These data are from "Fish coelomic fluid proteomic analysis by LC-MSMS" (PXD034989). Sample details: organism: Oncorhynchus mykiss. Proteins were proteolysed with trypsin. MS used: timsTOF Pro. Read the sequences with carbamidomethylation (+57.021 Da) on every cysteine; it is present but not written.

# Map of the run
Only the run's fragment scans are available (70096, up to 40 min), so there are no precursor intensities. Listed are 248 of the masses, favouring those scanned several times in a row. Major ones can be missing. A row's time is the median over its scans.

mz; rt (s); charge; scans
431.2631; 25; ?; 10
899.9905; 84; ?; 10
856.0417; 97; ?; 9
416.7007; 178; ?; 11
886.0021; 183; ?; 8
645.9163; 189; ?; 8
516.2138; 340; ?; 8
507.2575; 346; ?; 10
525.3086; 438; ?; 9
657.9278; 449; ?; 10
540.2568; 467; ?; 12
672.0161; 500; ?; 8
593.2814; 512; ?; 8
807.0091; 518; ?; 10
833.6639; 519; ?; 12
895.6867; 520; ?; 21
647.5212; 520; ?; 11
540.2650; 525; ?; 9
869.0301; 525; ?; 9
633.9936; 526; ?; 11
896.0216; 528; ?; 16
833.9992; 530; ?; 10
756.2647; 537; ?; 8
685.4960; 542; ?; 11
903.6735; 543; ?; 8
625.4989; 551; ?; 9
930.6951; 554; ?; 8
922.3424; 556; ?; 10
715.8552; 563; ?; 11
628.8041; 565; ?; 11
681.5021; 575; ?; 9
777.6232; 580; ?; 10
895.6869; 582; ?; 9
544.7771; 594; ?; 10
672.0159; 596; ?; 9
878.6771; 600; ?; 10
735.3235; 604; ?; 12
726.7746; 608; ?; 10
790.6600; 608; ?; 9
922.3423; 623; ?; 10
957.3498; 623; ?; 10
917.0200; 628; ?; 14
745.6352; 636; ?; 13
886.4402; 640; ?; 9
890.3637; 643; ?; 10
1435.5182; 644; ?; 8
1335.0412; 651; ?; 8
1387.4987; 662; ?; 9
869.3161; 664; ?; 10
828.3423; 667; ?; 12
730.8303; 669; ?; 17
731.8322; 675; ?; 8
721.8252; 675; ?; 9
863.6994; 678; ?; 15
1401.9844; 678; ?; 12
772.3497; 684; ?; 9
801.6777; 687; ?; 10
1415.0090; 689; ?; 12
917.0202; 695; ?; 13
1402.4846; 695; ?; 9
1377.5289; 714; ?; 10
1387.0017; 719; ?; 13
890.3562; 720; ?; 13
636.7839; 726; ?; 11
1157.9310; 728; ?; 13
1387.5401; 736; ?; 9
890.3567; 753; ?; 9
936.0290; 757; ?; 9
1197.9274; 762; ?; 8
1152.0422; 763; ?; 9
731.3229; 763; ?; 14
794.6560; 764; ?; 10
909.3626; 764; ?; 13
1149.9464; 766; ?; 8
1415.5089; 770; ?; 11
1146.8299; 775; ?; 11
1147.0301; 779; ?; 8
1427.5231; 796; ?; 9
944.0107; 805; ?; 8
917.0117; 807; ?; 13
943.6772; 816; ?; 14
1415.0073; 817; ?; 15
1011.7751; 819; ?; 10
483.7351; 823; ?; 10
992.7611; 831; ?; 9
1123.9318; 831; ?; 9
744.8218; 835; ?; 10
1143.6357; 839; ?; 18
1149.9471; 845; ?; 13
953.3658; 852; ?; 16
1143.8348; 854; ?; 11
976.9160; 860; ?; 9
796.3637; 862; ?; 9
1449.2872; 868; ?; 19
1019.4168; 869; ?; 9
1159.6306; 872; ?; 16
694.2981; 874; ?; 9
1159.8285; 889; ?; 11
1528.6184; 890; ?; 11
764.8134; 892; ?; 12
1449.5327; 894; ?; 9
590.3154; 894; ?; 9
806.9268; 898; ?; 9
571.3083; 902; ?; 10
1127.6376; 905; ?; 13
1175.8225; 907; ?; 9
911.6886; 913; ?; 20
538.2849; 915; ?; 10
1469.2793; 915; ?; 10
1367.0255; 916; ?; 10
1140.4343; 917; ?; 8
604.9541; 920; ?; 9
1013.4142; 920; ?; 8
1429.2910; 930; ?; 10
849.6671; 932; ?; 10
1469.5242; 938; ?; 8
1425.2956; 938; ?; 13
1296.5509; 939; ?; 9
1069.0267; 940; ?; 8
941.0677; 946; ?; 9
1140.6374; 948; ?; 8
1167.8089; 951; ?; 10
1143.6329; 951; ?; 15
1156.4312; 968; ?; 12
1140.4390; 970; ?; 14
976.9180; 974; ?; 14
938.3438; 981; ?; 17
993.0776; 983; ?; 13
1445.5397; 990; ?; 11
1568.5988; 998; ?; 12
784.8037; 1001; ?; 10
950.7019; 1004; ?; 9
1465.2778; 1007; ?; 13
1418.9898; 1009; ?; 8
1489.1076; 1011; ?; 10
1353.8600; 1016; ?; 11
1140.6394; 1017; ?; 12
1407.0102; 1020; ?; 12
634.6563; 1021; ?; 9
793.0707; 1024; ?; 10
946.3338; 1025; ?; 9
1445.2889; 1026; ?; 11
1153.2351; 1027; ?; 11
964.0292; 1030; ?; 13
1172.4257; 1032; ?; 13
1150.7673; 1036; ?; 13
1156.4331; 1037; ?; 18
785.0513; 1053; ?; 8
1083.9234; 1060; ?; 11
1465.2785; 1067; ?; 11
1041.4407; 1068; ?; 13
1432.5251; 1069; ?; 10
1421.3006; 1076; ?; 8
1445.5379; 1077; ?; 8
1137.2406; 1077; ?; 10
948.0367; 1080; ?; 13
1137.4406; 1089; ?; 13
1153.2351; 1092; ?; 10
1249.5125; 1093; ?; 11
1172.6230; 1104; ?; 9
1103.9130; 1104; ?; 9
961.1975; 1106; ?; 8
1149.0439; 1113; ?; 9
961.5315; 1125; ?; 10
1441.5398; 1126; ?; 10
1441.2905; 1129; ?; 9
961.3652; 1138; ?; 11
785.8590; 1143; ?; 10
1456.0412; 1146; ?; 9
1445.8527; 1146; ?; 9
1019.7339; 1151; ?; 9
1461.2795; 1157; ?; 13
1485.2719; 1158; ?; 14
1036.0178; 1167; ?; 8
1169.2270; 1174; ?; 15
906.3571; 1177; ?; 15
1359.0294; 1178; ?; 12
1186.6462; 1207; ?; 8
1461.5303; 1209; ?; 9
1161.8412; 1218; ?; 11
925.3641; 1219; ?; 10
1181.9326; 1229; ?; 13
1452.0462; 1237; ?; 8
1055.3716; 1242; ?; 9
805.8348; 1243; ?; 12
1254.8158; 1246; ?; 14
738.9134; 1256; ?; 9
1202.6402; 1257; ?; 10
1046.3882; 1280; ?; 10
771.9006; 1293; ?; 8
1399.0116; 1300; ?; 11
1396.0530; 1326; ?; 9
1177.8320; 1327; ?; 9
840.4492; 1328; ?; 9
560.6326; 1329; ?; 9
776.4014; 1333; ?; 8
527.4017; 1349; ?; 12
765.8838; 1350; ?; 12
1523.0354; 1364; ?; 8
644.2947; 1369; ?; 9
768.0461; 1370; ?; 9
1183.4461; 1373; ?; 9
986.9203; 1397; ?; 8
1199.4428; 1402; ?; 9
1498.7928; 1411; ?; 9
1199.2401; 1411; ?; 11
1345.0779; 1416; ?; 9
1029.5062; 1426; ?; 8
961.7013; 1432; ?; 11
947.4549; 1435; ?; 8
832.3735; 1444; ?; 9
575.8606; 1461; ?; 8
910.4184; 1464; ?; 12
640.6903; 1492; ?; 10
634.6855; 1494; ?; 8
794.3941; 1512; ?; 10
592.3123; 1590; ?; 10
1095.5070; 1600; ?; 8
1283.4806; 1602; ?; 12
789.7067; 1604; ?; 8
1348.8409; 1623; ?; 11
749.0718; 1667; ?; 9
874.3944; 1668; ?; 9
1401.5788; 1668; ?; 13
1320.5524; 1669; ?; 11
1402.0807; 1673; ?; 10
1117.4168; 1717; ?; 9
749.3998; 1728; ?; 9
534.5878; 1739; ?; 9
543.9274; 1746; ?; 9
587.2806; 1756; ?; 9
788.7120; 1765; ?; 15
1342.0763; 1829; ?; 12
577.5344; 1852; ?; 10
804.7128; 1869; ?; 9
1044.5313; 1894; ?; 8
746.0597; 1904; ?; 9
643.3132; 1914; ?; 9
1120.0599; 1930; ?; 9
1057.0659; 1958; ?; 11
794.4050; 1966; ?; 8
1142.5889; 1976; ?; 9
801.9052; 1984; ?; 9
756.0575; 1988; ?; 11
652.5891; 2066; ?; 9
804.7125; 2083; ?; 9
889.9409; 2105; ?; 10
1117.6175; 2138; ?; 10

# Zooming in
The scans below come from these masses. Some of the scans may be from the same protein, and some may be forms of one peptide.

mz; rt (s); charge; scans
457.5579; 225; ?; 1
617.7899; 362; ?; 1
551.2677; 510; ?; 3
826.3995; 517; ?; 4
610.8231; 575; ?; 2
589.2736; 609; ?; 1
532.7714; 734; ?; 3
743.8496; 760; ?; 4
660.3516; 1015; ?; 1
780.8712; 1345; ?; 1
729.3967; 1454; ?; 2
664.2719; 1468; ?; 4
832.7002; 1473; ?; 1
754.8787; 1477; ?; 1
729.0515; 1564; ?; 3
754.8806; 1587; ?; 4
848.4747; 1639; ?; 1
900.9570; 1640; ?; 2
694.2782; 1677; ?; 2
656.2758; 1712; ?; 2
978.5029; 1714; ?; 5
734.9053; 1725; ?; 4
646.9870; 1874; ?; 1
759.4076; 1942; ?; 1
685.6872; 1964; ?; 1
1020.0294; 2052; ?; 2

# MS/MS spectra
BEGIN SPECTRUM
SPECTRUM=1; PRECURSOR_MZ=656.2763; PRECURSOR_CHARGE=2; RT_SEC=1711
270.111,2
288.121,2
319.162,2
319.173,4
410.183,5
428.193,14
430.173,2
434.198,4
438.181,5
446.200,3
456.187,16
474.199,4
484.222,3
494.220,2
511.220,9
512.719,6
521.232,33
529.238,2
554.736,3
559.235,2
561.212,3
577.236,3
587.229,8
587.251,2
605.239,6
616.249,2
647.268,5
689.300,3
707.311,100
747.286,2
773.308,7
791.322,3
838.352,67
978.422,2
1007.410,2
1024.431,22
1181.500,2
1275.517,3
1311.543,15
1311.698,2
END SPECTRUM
Best match: EGTWMWSDGSR
P(correct): 99%
Could also be: -
From: C-type mannose-binding lectin (MBL-1, Q8JJ68, Oncorhynchus mykiss)
Peaks accounted for: 707.311 [y_6], 838.352 [y_7], 521.232 [y_5], 1024.431 [y_8], 456.187 [b_4-H2O], 1311.543 [precursor], 587.229 [b_5-H2O], 773.308 [b_6-H2O], 605.239 [b_5], 512.719 [y_8^2], 647.268 [precursor-H2O^2], 319.173 [y_3], 434.198 [y_4], 474.199 [b_4], 791.322 [b_6], 689.300 [y_6-H2O], 1007.410 [y_8-NH3], 288.121 [b_3], 270.111 [b_3-H2O]

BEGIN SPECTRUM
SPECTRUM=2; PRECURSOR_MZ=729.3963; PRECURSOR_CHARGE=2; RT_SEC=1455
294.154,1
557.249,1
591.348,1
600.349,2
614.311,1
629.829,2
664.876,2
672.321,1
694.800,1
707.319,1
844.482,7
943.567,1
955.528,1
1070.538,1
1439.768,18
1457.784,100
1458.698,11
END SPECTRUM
Best match: EEQKVEVLDQLK
P(correct): 90%
Could also be: -
From: Coagulation factor VIII, procoagulant component (A0A8C7QYV2, Oncorhynchus mykiss)
Peaks accounted for: 1457.784 [precursor], 844.482 [y_7], 664.876 [y_11^2], 600.349 [y_10^2], 591.348 [y_10-H2O^2], 955.528 [b_8], 614.311 [b_5], 1070.538 [b_9]

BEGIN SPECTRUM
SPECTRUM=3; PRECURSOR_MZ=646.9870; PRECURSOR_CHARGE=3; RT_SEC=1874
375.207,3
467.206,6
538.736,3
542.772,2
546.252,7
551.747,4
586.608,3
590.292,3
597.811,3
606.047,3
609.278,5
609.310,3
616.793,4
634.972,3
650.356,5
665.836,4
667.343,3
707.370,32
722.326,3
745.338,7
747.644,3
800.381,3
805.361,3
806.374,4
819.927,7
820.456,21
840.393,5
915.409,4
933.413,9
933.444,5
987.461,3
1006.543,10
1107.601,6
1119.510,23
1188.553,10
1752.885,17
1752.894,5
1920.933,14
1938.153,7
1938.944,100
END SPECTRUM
Best match: DANGHLHSTWLGGFDAIK
P(correct): 99%
Could also be: -
From: C-type mannose-binding lectin (MBL-1, Q8JJ68, Oncorhynchus mykiss)
Peaks accounted for: 1938.944 [precursor], 707.370 [y_7], 1119.510 [b_10], 820.456 [y_8], 1752.885 [y_16], 1006.543 [y_9], 933.413 [b_9], 819.927 [y_15^2], 745.338 [b_7], 1107.601 [y_10], 467.206 [b_9^2], 650.356 [y_6], 840.393 [b_16^2], 551.747 [b_10-NH3^2], 616.793 [b_11^2], 915.409 [b_9-H2O], 597.811 [y_11^2]

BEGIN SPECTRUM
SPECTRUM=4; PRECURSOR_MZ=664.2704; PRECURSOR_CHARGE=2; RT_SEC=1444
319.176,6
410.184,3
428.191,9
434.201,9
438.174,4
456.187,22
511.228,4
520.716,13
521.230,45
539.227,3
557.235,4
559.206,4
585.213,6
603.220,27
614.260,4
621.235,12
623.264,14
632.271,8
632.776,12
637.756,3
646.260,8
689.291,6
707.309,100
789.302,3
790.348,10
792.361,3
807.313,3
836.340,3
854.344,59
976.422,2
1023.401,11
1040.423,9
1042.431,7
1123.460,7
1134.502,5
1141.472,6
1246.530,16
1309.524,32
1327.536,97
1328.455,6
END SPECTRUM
Relative to scan 1, this peptide measures about 15.99 Da heavier. The peaks in common include that scan's y_3, y_4, y_5 and y_6. Moved by the same mass, divided by the ion's charge: scan 1's b_5 to 621.235, b_6 to 807.313, y_7 to 854.344, y_8 to 1040.423, y_8^2 to 520.716.
Best match: EGTWM(+15.99)WSDGSR
P(correct): 99%
Could also be: -
From: C-type mannose-binding lectin (MBL-1, Q8JJ68, Oncorhynchus mykiss)
Peaks accounted for: 707.309 [y_6], 1327.536 [precursor], 854.344 [y_7], 521.230 [y_5], 603.220 [b_5-H2O], 456.187 [b_4-H2O], 520.716 [y_8^2], 621.235 [b_5], 1023.401 [y_8-NH3], 790.348 [y_7-CH4SO], 1040.423 [y_8], 434.201 [y_4], 632.271 [precursor-CH4SO^2], 1123.460 [y_9-H2O], 1141.472 [y_9], 319.176 [y_3], 1134.502 [y_10-CH4SO], 557.235 [b_5-CH4SO], 807.313 [b_6], 836.340 [y_7-H2O], 789.302 [b_6-H2O], 976.422 [y_8-CH4SO]

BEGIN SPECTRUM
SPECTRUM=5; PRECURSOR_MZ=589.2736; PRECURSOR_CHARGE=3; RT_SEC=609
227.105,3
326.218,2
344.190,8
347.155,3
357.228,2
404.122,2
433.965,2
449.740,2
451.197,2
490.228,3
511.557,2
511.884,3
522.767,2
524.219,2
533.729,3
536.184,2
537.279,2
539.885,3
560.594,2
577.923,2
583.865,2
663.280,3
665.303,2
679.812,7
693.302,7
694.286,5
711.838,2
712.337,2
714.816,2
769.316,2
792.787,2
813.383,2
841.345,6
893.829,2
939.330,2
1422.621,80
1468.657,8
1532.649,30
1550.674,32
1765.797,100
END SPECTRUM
Best match: SKQPIM(+15.99)SHFGGEGCSK
P(correct): 90%
Could also be: -
From: trypsin (CFI, A0A673W3Y2, Salmo trutta)
Peaks accounted for: 1765.797 [precursor], 1422.621 [y_13], 1550.674 [y_14], 1532.649 [b_14], 1468.657 [b_14-CH4SO], 344.190 [b_3], 841.345 [y_8], 694.286 [y_7], 663.280 [y_12^2], 451.197 [y_4], 404.122 [GEGC internal], 524.219 [y_10-H2O^2]

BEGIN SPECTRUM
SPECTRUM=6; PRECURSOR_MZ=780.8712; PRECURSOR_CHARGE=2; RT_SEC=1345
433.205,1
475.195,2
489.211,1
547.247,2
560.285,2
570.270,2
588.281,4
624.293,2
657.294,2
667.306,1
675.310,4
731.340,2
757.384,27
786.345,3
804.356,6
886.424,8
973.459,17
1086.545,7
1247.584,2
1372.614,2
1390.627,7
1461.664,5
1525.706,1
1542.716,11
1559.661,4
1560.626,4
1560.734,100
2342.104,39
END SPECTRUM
Best match: VAGSCLSEPLNEER
P(correct): 99%
Could also be: -
From: Scaffold attachment factor B (LOC110524208, A0A8C7P1M5, Oncorhynchus mykiss)
Peaks accounted for: 1560.734 [precursor], 757.384 [y_6], 973.459 [y_8], 886.424 [y_7], 1086.545 [y_9], 1390.627 [y_12], 804.356 [b_8], 1461.664 [y_13], 675.310 [b_7], 588.281 [b_6], 786.345 [b_8-H2O], 560.285 [a_6], 731.340 [y_13^2], 475.195 [b_5], 1372.614 [y_12-H2O], 570.270 [b_6-H2O], 547.247 [y_4], 667.306 [y_11^2], 433.205 [y_3]

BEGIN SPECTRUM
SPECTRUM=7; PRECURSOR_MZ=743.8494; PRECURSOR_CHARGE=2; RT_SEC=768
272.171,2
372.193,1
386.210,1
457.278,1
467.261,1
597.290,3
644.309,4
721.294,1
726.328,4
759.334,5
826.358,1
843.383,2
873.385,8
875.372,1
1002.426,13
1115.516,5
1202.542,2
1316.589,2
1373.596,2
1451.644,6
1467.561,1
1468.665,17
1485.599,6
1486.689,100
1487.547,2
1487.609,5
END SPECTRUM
Best match: IGNSLENDGNSNPR
P(correct): 99%
Could also be: -
From: Fucolectin tachylectin-4 pentraxin-1 domain-containing protein (LOC100136303, A0A8K9XH93, Oncorhynchus mykiss)
Peaks accounted for: 1486.689 [precursor], 1002.426 [y_9], 873.385 [y_8], 1115.516 [y_10], 759.334 [y_7], 644.309 [y_6], 597.290 [b_6-NH3], 272.171 [y_2], 1202.542 [y_11], 1373.596 [y_13], 1316.589 [y_12], 843.383 [b_8], 386.210 [y_3], 372.193 [b_4], 826.358 [b_8-NH3], 467.261 [b_5-H2O]

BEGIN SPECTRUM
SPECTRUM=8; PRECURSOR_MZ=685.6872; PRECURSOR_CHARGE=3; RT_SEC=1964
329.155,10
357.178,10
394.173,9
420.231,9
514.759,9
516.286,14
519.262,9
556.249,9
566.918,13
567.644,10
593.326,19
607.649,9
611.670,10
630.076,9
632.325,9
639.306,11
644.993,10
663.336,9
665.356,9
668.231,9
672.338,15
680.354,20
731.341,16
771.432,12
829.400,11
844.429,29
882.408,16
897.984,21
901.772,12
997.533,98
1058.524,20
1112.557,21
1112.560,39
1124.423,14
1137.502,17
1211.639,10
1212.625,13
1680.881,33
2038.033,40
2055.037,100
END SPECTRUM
Best match: M(+15.99)NLQDLLVDPETVVHSTK
P(correct): 90%
Could also be: -
From: B30.2/SPRY domain-containing protein (GSONMT00061512001, A0A060WJB1, Oncorhynchus mykiss)
Peaks accounted for: 2055.037 [precursor], 997.533 [y_9], 1680.881 [y_15], 844.429 [b_7], 1112.557 [y_10], 1058.524 [b_9], 731.341 [b_6], 771.432 [y_7], 1211.639 [y_11], 357.178 [LQD internal]

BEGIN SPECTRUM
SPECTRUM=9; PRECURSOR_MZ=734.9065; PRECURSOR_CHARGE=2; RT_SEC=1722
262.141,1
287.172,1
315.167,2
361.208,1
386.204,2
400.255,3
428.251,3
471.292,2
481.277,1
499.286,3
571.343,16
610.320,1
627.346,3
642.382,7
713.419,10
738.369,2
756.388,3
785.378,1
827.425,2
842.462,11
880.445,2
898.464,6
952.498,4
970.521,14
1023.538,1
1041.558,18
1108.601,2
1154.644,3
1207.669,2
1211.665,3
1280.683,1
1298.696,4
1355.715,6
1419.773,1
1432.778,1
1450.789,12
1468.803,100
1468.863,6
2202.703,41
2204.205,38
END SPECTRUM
Best match: IGSGLAQEAAPLVDK
P(correct): 99%
Could also be: -
From: Apolipoprotein A-II (GSONMT00017102001, A0A060ZVC3, Oncorhynchus mykiss)
Peaks accounted for: 1468.803 [precursor], 1041.558 [y_10], 571.343 [y_5], 970.521 [y_9], 842.462 [y_8], 713.419 [y_7], 642.382 [y_6], 898.464 [b_10], 1355.715 [y_14], 1298.696 [y_13], 400.255 [a_5], 627.346 [b_7], 756.388 [b_8], 499.286 [b_6], 428.251 [b_5], 1211.665 [y_12], 1154.644 [y_11], 827.425 [b_9], 315.167 [b_4], 471.292 [a_6], 880.445 [b_10-H2O], 1207.669 [b_13], 1108.601 [b_12], 262.141 [y_2], 361.208 [y_3], 481.277 [b_6-H2O], 1280.683 [y_13-H2O], 610.320 [b_7-NH3], 287.172 [a_4]

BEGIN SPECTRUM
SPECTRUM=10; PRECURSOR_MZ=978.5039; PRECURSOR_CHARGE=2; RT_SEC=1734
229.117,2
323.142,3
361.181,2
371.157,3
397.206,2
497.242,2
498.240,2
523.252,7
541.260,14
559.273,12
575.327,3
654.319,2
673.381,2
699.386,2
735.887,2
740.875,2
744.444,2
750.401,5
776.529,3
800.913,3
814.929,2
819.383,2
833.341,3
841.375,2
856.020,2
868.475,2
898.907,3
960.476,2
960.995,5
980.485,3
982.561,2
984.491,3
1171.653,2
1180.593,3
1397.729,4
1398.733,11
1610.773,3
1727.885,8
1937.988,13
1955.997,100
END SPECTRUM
Best match: VEQTTPEAQVEAVQEGIK
P(correct): 60%
Could also be: -
From: C-type mannose-binding lectin (MBL-1, Q8JJ68, Oncorhynchus mykiss), if the peptide is right
Peaks accounted for: 1955.997 [precursor], 541.260 [b_5-H2O], 559.273 [b_5], 1727.885 [y_16], 1397.729 [y_13], 229.117 [b_2], 740.875 [y_14-H2O^2], 1171.653 [y_11], 673.381 [y_6]

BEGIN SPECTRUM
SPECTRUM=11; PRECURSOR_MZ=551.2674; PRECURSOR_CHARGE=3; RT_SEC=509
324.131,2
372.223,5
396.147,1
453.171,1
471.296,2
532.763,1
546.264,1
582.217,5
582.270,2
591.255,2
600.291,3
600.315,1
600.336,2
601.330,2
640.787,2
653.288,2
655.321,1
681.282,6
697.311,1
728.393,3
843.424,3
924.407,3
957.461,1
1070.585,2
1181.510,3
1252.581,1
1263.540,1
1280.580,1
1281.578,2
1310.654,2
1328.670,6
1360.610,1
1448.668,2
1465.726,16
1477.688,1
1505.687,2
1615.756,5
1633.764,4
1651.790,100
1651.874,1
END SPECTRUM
Best match: GEHEEVKDQEVPAGK
P(correct): 99%
Could also be: -
From: Golgi integral membrane protein 4 (A0A8C7U8D8, Oncorhynchus mykiss)
Peaks accounted for: 1651.790 [precursor], 1465.726 [y_13], 681.282 [b_6], 1328.670 [y_12], 372.223 [y_4], 582.217 [b_5], 1181.510 [b_10], 728.393 [y_7], 924.407 [b_8], 843.424 [y_8], 1070.585 [y_10], 640.787 [b_11^2], 1310.654 [y_12-H2O], 653.288 [a_6], 591.255 [b_10^2], 1448.668 [b_13], 1505.687 [b_14], 471.296 [y_5], 600.336 [y_6], 324.131 [b_3], 1252.581 [a_11], 453.171 [b_4], 1280.580 [b_11], 600.315 [y_11^2], 1477.688 [a_14], 1263.540 [b_11-NH3], 1360.610 [b_12-NH3]

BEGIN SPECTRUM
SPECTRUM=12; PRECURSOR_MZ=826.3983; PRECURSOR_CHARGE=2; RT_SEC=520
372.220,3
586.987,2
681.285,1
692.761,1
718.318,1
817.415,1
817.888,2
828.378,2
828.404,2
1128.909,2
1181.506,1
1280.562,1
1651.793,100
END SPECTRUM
Same neutral mass as scan 11, at another charge and at about the same time. The peaks in common include scan 11's b_6, b_10, b_11 and y_4.
Best match: GEHEEVKDQEVPAGK
P(correct): 60%
Could also be: -
From: Golgi integral membrane protein 4 (A0A8C7U8D8, Oncorhynchus mykiss), if the peptide is right
Peaks accounted for: 1651.793 [precursor], 372.220 [y_4], 817.888 [precursor-NH3^2], 1280.562 [b_11], 681.285 [b_6], 1181.506 [b_10]

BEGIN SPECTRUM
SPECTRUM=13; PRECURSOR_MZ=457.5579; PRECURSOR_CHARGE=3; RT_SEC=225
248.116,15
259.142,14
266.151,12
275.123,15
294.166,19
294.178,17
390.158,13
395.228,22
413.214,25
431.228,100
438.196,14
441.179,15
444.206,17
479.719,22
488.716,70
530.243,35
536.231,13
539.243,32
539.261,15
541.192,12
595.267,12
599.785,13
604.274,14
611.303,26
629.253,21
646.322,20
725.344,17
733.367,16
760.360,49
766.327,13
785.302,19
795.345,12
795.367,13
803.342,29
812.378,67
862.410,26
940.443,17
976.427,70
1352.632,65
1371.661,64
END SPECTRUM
Best match: RHHQSNTDTFK
P(correct): 99%
Could also be: -
From: Complement component 6, duplicate 1 (c6, Q6H964, Oncorhynchus mykiss)
Peaks accounted for: 431.228 [b_3], 976.427 [b_8], 488.716 [b_8^2], 812.378 [y_7], 760.360 [b_6], 530.243 [b_9-H2O^2], 539.243 [b_9^2], 611.303 [y_5], 413.214 [b_3-H2O], 395.228 [y_3], 479.719 [b_8-H2O^2], 646.322 [b_5], 294.166 [b_2], 294.178 [y_2], 725.344 [y_6], 940.443 [y_8], 275.123 [HH internal], 604.274 [b_10-NH3^2], 795.345 [y_7-NH3]

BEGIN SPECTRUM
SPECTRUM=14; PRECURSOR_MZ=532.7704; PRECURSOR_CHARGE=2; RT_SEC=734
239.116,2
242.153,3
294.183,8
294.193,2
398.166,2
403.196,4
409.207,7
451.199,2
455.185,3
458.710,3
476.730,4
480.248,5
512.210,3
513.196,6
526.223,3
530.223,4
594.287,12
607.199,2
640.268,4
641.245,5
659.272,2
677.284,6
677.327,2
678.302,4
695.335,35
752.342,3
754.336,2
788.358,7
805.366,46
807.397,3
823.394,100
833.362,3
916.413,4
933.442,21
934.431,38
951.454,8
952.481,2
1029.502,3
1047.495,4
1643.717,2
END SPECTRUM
Best match: LQQTNADFK
P(correct): 99%
Could also be: -
From: Transcobalamin-like C-terminal domain-containing protein (A0A8C7QVA8, Oncorhynchus mykiss)
Peaks accounted for: 823.394 [y_7], 934.431 [y_8-NH3], 695.335 [y_6], 933.442 [y_8-H2O], 594.287 [y_5], 951.454 [y_8], 294.183 [y_2], 409.207 [y_3], 480.248 [y_4], 678.302 [y_6-NH3], 403.196 [y_7-H2O^2], 242.153 [b_2], 677.327 [y_6-H2O], 754.336 [b_7-NH3]

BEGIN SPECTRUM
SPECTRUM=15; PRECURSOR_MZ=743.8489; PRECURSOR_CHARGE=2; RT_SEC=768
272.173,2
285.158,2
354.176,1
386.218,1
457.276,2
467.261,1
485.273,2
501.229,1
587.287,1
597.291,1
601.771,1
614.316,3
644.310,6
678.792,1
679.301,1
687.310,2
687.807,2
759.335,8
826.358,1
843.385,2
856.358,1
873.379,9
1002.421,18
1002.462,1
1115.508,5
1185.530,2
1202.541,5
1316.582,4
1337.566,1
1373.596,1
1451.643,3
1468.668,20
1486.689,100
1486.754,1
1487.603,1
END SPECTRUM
The same precursor as scan 7 and at about the same time. Shared peaks include that scan's y_6, y_7, y_8, y_9, y_10, y_11, y_12 and y_13.
Best match: IGNSLENDGNSNPR
P(correct): 99%
Could also be: -
From: Fucolectin tachylectin-4 pentraxin-1 domain-containing protein (LOC100136303, A0A8K9XH93, Oncorhynchus mykiss)
Peaks accounted for: 1486.689 [precursor], 1002.421 [y_9], 873.379 [y_8], 759.335 [y_7], 644.310 [y_6], 1115.508 [y_10], 1202.541 [y_11], 1316.582 [y_12], 614.316 [b_6], 687.807 [y_13^2 iso1], 272.173 [y_2], 285.158 [b_3], 457.276 [a_5], 687.310 [y_13^2], 485.273 [b_5], 1185.530 [y_11-NH3], 843.385 [b_8], 601.771 [y_11^2], 856.358 [y_8-NH3], 386.218 [y_3], 354.176 [b_4-H2O], 597.291 [b_6-NH3], 587.287 [y_5], 678.792 [y_13-NH3^2], 826.358 [b_8-NH3], 467.261 [b_5-H2O], 1373.596 [y_13]

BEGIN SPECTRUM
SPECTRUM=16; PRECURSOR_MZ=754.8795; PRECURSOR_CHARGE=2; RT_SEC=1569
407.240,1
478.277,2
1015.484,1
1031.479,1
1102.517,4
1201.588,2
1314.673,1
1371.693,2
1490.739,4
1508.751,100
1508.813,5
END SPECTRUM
Best match: HGLVSSATYDGFVR
P(correct): 90%
Could also be: -
From: Zona pellucida sperm-binding protein 3 (LOC118946515, A0A8K9WU77, Oncorhynchus mykiss)
Peaks accounted for: 1508.751 [precursor], 1102.517 [y_10], 1201.588 [y_11], 1371.693 [y_13], 478.277 [y_4], 407.240 [b_4], 1015.484 [y_9], 1314.673 [y_12], 1031.479 [b_10]

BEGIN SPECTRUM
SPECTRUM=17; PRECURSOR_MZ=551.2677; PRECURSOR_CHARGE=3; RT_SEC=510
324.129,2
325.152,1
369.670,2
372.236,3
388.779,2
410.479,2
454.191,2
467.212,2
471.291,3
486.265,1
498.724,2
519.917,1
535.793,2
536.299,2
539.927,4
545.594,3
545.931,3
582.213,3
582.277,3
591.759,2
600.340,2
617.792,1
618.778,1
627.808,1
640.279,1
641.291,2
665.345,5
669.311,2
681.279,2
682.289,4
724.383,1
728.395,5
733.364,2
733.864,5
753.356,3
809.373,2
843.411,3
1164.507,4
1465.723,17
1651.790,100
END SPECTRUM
The same precursor as scan 11 and at about the same time. Shared peaks include scan 11's b_3, b_5, b_6, y_5, y_6, y_7, y_8 and y_13.
Best match: GEHEEVKDQEVPAGK
P(correct): 99%
Could also be: -
From: Golgi integral membrane protein 4 (A0A8C7U8D8, Oncorhynchus mykiss)
Peaks accounted for: 1651.790 [precursor], 1465.723 [y_13], 728.395 [y_7], 545.931 [precursor-NH3^3 iso1], 582.213 [b_5], 471.291 [y_5], 753.356 [b_14^2], 843.411 [y_8], 545.594 [precursor-NH3^3], 536.299 [y_10^2 iso1], 535.793 [y_10^2], 454.191 [b_8-NH3^2], 733.364 [y_13^2], 324.129 [b_3], 600.340 [y_6], 681.279 [b_6], 809.373 [b_7], 486.265 [y_9^2]

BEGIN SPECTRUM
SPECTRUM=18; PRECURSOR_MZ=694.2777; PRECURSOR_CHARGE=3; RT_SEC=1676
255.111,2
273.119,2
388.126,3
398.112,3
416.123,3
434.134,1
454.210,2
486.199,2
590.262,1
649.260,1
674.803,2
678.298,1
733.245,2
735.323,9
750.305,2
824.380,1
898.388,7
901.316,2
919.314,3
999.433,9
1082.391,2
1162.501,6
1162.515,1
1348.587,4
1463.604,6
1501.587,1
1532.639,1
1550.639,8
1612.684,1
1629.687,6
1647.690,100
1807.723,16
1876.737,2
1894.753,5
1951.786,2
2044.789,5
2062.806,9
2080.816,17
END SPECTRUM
Best match: EGSCPSDWYTYGSHCFK
P(correct): 99%
Could also be: -
From: C-type mannose-binding lectin (MBL-1, Q8JJ68, Oncorhynchus mykiss)
Peaks accounted for: 1647.690 [y_13], 2080.816 [precursor], 1807.723 [y_14], 999.433 [y_8], 735.323 [y_6], 1550.639 [y_12], 898.388 [y_7], 1463.604 [y_11], 1629.687 [y_13-H2O], 1162.501 [y_9], 1894.753 [y_15], 1348.587 [y_10], 919.314 [b_8], 416.123 [b_4-H2O], 1951.786 [y_16], 733.245 [b_7], 1876.737 [y_15-H2O], 454.210 [y_3], 750.305 [PSDWYT internal], 1082.391 [b_9], 901.316 [b_8-H2O], 486.199 [PSDW internal], 649.260 [PSDWY internal], 434.134 [b_4], 1532.639 [y_12-H2O], 678.298 [y_5]

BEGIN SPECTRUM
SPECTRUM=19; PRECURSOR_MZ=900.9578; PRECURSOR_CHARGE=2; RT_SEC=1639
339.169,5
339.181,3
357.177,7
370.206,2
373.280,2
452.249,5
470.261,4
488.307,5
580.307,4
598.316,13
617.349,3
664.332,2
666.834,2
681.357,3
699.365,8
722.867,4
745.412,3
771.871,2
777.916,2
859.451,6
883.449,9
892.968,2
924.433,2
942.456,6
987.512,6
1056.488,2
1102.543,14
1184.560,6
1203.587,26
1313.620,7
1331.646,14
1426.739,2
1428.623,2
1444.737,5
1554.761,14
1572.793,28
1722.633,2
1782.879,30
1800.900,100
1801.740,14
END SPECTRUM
Best match: EVQLQTDQNQEDLLK
P(correct): 99%
Could also be: -
From: B30.2/SPRY domain-containing protein (GSONMT00061512001, A0A060WJB1, Oncorhynchus mykiss)
Peaks accounted for: 1800.900 [precursor], 1572.793 [y_13], 1203.587 [y_10], 1102.543 [y_9], 1331.646 [y_11], 1554.761 [y_13-H2O], 598.316 [b_5], 699.365 [b_6], 357.177 [b_3], 1313.620 [b_11], 987.512 [y_8], 859.451 [y_7], 1184.560 [b_10], 942.456 [b_8], 339.169 [b_3-H2O], 488.307 [y_4], 1444.737 [y_12], 452.249 [b_4-H2O], 470.261 [b_4], 722.867 [y_12^2], 580.307 [b_5-H2O], 617.349 [y_5], 745.412 [y_6], 681.357 [b_6-H2O], 1426.739 [y_12-H2O], 1428.623 [b_12], 373.280 [y_3], 1056.488 [b_9], 370.206 [QLQ internal], 924.433 [b_8-H2O]

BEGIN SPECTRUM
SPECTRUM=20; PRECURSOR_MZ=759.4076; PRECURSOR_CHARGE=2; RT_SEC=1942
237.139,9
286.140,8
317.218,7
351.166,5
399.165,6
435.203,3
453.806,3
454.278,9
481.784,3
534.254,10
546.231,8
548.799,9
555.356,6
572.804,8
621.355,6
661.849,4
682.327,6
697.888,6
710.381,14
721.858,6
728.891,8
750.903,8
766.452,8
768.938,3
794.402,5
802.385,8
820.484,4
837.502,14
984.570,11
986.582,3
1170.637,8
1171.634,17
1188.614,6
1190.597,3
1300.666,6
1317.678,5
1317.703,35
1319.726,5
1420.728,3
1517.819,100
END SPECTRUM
Best match: VTFGEFANVVHGLK
P(correct): 99%
Could also be: -
From: Plastin-2 (GSONMT00016980001, A0A060X3U3, Oncorhynchus mykiss)
Peaks accounted for: 1517.819 [precursor], 1317.703 [y_12], 837.502 [y_8], 984.570 [y_9], 534.254 [b_5], 454.278 [y_4], 548.799 [y_10-NH3^2], 766.452 [y_7], 750.903 [precursor-NH3^2], 1170.637 [y_11], 317.218 [y_3], 1300.666 [y_12-NH3]

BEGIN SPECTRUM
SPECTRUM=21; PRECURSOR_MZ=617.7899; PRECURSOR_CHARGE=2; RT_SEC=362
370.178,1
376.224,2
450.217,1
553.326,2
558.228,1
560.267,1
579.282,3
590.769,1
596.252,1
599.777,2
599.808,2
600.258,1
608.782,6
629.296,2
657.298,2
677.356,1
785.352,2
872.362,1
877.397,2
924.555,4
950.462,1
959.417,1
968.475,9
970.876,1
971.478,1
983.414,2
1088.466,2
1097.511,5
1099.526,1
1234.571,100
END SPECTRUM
Best match: HEGSFVQSSEK
P(correct): 99%
Could also be: -
From: Complement component 6, duplicate 1 (c6, Q6H964, Oncorhynchus mykiss)
Peaks accounted for: 1234.571 [precursor], 968.475 [y_9], 608.782 [precursor-H2O^2], 1097.511 [y_10], 785.352 [b_7], 1088.466 [b_10], 657.298 [b_6], 450.217 [y_4], 677.356 [y_6], 959.417 [b_9], 558.228 [b_5], 950.462 [y_9-H2O], 560.267 [y_5-H2O]

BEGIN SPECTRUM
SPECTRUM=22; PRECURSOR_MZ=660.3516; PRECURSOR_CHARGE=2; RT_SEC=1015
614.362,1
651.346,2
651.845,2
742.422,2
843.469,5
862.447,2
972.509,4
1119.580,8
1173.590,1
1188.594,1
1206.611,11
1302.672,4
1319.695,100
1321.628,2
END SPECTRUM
Best match: ISFETQRPVDK
P(correct): 99%
Could also be: -
From: Fucolectin tachylectin-4 pentraxin-1 domain-containing protein (LOC100136303, A0A8K9XH93, Oncorhynchus mykiss)
Peaks accounted for: 1319.695 [precursor], 1206.611 [y_10], 1119.580 [y_9], 843.469 [y_7], 972.509 [y_8], 862.447 [b_7], 742.422 [y_6], 651.845 [precursor-H2O^2 iso1], 651.346 [precursor-H2O^2], 1173.590 [b_10], 1188.594 [y_10-H2O], 614.362 [y_5]

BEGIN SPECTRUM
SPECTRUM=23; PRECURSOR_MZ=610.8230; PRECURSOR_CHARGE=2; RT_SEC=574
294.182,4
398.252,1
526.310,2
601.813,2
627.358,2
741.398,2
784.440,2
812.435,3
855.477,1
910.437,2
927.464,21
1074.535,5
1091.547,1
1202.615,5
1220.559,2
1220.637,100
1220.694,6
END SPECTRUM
Best match: RLQQTNADFK
P(correct): 99%
Could also be: -
From: Transcobalamin-like C-terminal domain-containing protein (A0A8C7QVA8, Oncorhynchus mykiss)
Peaks accounted for: 1220.637 [precursor], 927.464 [b_8], 1074.535 [b_9], 294.182 [y_2], 812.435 [b_7], 741.398 [b_6], 601.813 [precursor-H2O^2], 910.437 [b_8-NH3], 784.440 [a_7], 627.358 [b_5], 526.310 [b_4], 398.252 [b_3]

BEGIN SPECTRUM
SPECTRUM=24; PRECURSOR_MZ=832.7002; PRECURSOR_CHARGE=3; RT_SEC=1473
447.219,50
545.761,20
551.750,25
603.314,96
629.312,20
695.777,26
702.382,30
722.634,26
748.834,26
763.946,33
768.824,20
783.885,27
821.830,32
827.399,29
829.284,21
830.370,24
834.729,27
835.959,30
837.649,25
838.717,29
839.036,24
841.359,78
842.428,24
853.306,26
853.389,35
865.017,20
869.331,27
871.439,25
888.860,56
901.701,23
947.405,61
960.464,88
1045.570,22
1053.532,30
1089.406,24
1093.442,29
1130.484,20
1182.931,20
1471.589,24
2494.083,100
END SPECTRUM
Best match: KEEELNEEENYEEEVGVGQDK
P(correct): 90%
Could also be: -
From: Golgi integral membrane protein 4 (A0A8C7U8D8, Oncorhynchus mykiss)
Peaks accounted for: 603.314 [y_6], 960.464 [y_9], 947.405 [b_15^2], 888.860 [b_14-H2O^2], 447.219 [y_4], 702.382 [y_7], 695.777 [b_11-NH3^2], 629.312 [b_5], 1130.484 [b_9], 768.824 [b_12^2]

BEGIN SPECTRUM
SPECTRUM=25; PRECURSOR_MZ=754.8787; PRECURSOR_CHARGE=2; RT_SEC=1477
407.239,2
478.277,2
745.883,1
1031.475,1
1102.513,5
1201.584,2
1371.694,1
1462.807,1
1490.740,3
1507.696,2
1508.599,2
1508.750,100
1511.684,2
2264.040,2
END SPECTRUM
Same precursor as scan 16, but 2 min earlier. Shared peaks include scan 16's b_4, b_10, y_4, y_10, y_11 and y_13.
Best match: HGLVSSATYDGFVR
P(correct): 90%
Could also be: -
From: Zona pellucida sperm-binding protein 3 (LOC118946515, A0A8K9WU77, Oncorhynchus mykiss)
Peaks accounted for: 1508.750 [precursor], 1102.513 [y_10], 478.277 [y_4], 407.239 [b_4], 1201.584 [y_11], 1371.694 [y_13], 1031.475 [b_10]

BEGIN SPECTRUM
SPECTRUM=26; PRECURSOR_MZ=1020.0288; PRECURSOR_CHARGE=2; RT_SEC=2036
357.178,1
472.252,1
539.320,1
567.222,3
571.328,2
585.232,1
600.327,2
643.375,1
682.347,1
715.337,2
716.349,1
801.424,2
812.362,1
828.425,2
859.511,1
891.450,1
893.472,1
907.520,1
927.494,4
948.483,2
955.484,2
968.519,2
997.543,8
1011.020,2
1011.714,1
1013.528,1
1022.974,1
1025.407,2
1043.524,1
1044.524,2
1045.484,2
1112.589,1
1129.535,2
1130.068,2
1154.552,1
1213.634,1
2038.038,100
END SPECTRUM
Against scan 8, this peptide measures about 16.00 Da lighter. Shared peaks include scan 8's y_9. Moved by the same mass: scan 8's b_6 to 715.337, b_7 to 828.425.
Best match: MNLQDLLVDPETVVHSTK
P(correct): 90%
Could also be: -
From: B30.2/SPRY domain-containing protein (GSONMT00061512001, A0A060WJB1, Oncorhynchus mykiss)
Peaks accounted for: 997.543 [y_9], 927.494 [b_8], 571.328 [y_5], 828.425 [b_7], 1011.020 [precursor-H2O^2], 715.337 [b_6], 585.232 [b_5-NH3], 472.252 [y_4]

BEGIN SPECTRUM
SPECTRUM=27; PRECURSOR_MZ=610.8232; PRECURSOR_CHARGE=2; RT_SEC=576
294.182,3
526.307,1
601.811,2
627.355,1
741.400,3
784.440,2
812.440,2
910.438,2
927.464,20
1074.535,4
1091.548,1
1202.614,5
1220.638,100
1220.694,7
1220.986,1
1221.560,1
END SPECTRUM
The same precursor as scan 23 and at about the same time. Recurring here: that scan's b_4, b_5, b_6, b_7, b_8, b_9 and y_2.
Best match: RLQQTNADFK
P(correct): 99%
Could also be: -
From: Transcobalamin-like C-terminal domain-containing protein (A0A8C7QVA8, Oncorhynchus mykiss)
Peaks accounted for: 1220.638 [precursor], 927.464 [b_8], 1074.535 [b_9], 294.182 [y_2], 741.400 [b_6], 601.811 [precursor-H2O^2], 910.438 [b_8-NH3], 812.440 [b_7], 784.440 [a_7], 526.307 [b_4], 627.355 [b_5]

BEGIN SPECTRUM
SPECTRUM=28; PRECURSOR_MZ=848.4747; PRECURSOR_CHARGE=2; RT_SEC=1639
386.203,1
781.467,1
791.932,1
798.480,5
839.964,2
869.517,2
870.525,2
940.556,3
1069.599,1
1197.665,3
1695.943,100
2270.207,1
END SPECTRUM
Compared with scan 9, this peptide measures about 227.14 Da heavier. Moved by the same mass: that scan's y_5 to 798.480 (y_7 here), y_6 to 869.517 (y_8 here), y_7 to 940.556 (y_9 here), y_8 to 1069.599 (y_10 here), y_9 to 1197.665 (y_11 here).
Best match: IGSGLAQEAAPLVDKAR
P(correct): 90%
Could also be: -
From: Apolipoprotein A-II (GSONMT00017102001, A0A060ZVC3, Oncorhynchus mykiss)
Peaks accounted for: 1695.943 [precursor], 798.480 [y_7], 1197.665 [y_11], 940.556 [y_9], 839.964 [precursor-NH3^2], 869.517 [y_8], 1069.599 [y_10], 781.467 [y_7-NH3], 791.932 [y_16^2]

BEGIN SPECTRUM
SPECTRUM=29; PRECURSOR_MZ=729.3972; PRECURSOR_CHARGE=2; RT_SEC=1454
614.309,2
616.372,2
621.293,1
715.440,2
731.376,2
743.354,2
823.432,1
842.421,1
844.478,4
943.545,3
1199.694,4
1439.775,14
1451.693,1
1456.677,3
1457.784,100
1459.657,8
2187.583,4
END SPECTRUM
Best match: EEQKVEVLDQLK
P(correct): 90%
Could also be: -
From: Coagulation factor VIII, procoagulant component (A0A8C7QYV2, Oncorhynchus mykiss)
Peaks accounted for: 1457.784 [precursor], 844.478 [y_7], 1199.694 [y_10], 943.545 [y_8], 715.440 [y_6], 614.309 [b_5], 616.372 [y_5], 743.354 [b_6], 842.421 [b_7]

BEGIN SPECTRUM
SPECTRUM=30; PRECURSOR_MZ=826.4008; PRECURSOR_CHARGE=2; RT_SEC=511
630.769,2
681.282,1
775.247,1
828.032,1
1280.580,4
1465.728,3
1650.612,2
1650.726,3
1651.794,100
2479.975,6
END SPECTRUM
Same neutral mass as scan 11, at another charge and at about the same time. Recurring here: scan 11's b_6, b_11 and y_13.
Best match: GEHEEVKDQEVPAGK
P(correct): 60%
Could also be: -
From: Golgi integral membrane protein 4 (A0A8C7U8D8, Oncorhynchus mykiss), if the peptide is right
Peaks accounted for: 1651.794 [precursor], 1280.580 [b_11], 1465.728 [y_13], 681.282 [b_6]

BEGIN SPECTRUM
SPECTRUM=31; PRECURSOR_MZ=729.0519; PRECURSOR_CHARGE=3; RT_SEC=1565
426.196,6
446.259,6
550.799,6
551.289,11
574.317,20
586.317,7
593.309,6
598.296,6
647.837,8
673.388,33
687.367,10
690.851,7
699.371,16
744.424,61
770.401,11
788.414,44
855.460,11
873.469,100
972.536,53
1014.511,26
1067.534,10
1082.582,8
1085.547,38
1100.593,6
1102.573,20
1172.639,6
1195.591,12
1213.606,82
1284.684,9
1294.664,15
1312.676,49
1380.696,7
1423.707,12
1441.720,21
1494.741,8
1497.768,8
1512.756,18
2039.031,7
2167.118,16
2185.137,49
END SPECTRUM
Best match: TKVEQTTPEAQVEAVQEGIK
P(correct): 99%
Could also be: -
From: C-type mannose-binding lectin (MBL-1, Q8JJ68, Oncorhynchus mykiss)
Peaks accounted for: 873.469 [y_8], 1213.606 [b_11], 744.424 [y_7], 972.536 [y_9], 1312.676 [b_12], 2185.137 [precursor], 788.414 [b_7], 1085.547 [b_10], 673.388 [y_6], 1014.511 [b_9], 1441.720 [b_13], 574.317 [y_5], 1512.756 [b_14], 699.371 [y_13^2], 1294.664 [b_12-H2O], 1195.591 [b_11-H2O], 1423.707 [b_13-H2O], 770.401 [b_7-H2O], 855.460 [y_8-H2O], 687.367 [b_6], 1067.534 [b_10-H2O], 1284.684 [a_12], 647.837 [b_12-H2O^2], 1082.582 [y_10-H2O], 1494.741 [b_14-H2O], 1380.696 [y_13-NH3], 586.317 [b_5], 2039.031 [b_19], 690.851 [y_13-NH3^2], 1100.593 [y_10], 426.196 [PEAQ internal], 550.799 [y_10^2], 446.259 [y_4], 598.296 [b_11-H2O^2]

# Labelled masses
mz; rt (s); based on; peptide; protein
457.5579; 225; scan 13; RHHQSNTDTFK; Complement component 6, duplicate 1 (Q6H964)
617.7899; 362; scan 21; HEGSFVQSSEK; Complement component 6, duplicate 1 (Q6H964)
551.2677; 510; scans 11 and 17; GEHEEVKDQEVPAGK; Golgi integral membrane protein 4 (A0A8C7U8D8)
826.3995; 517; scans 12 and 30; GEHEEVKDQEVPAGK (uncertain); Golgi integral membrane protein 4 (A0A8C7U8D8), if the peptide is right
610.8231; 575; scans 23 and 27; RLQQTNADFK; Transcobalamin-like C-terminal domain-containing protein (A0A8C7QVA8)
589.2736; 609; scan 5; SKQPIM(+15.99)SHFGGEGCSK; CFI
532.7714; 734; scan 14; LQQTNADFK; Transcobalamin-like C-terminal domain-containing protein (A0A8C7QVA8)
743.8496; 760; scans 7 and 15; IGNSLENDGNSNPR; Fucolectin tachylectin-4 pentraxin-1 domain-containing protein (A0A8K9XH93)
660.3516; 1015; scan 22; ISFETQRPVDK; Fucolectin tachylectin-4 pentraxin-1 domain-containing protein (A0A8K9XH93)
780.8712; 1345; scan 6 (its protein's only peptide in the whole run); VAGSCLSEPLNEER; Scaffold attachment factor B (A0A8C7P1M5) (rests on one peptide)
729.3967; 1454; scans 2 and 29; EEQKVEVLDQLK; Coagulation factor VIII, procoagulant component (A0A8C7QYV2)
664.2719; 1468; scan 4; EGTWM(+15.99)WSDGSR; MBL-1
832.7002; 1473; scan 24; KEEELNEEENYEEEVGVGQDK; Golgi integral membrane protein 4 (A0A8C7U8D8)
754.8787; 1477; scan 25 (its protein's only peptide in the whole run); HGLVSSATYDGFVR; Zona pellucida sperm-binding protein 3 (A0A8K9WU77) (rests on one peptide)
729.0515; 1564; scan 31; TKVEQTTPEAQVEAVQEGIK; MBL-1
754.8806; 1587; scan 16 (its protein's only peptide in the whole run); HGLVSSATYDGFVR; Zona pellucida sperm-binding protein 3 (A0A8K9WU77) (rests on one peptide)
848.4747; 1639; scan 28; IGSGLAQEAAPLVDKAR; Apolipoprotein A-II (A0A060ZVC3)
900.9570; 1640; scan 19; EVQLQTDQNQEDLLK; B30.2/SPRY domain-containing protein (A0A060WJB1)
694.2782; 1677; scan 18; EGSCPSDWYTYGSHCFK; MBL-1
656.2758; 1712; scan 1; EGTWMWSDGSR; MBL-1
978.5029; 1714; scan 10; VEQTTPEAQVEAVQEGIK (uncertain); MBL-1, if the peptide is right
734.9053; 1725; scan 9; IGSGLAQEAAPLVDK; Apolipoprotein A-II (A0A060ZVC3)
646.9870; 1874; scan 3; DANGHLHSTWLGGFDAIK; MBL-1
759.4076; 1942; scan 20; VTFGEFANVVHGLK; Plastin-2 (A0A060X3U3)
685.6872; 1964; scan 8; M(+15.99)NLQDLLVDPETVVHSTK; B30.2/SPRY domain-containing protein (A0A060WJB1)
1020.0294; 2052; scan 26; MNLQDLLVDPETVVHSTK; B30.2/SPRY domain-containing protein (A0A060WJB1)

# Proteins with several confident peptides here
- Scans 1, 3, 4, 18 and 31: 4 peptides of C-type mannose-binding lectin (MBL-1, Q8JJ68, Oncorhynchus mykiss). These scans cover residues 33-69 and 109-137 of its 185 residues. Scan 10 may belong here too.
- Scans 7, 15 and 22: 2 peptides of Fucolectin tachylectin-4 pentraxin-1 domain-containing protein (LOC100136303, A0A8K9XH93, Oncorhynchus mykiss). These scans cover residues 137-150 and 590-600 of its 748 residues.
- Scans 8, 19 and 26: 2 peptides of B30.2/SPRY domain-containing protein (GSONMT00061512001, A0A060WJB1, Oncorhynchus mykiss). These scans cover residues 139-153 and 198-215 of its 292 residues.
- Scans 9 and 28: 2 peptides of Apolipoprotein A-II (GSONMT00017102001, A0A060ZVC3, Oncorhynchus mykiss). These scans cover residues 115-131 of its 169 residues.
- Scans 11, 17 and 24: 2 peptides of Golgi integral membrane protein 4 (A0A8C7U8D8, Oncorhynchus mykiss). These scans cover residues 643-657 and 663-683 of its 690 residues. Scans 12 and 30 may belong here too.
- Scans 13 and 21: 2 peptides of Complement component 6, duplicate 1 (c6, Q6H964, Oncorhynchus mykiss). These scans cover residues 295-305 and 434-444 of its 941 residues.
- Scans 14, 23 and 27: 2 peptides of Transcobalamin-like C-terminal domain-containing protein (A0A8C7QVA8, Oncorhynchus mykiss). These scans cover residues 67-76 of its 142 residues.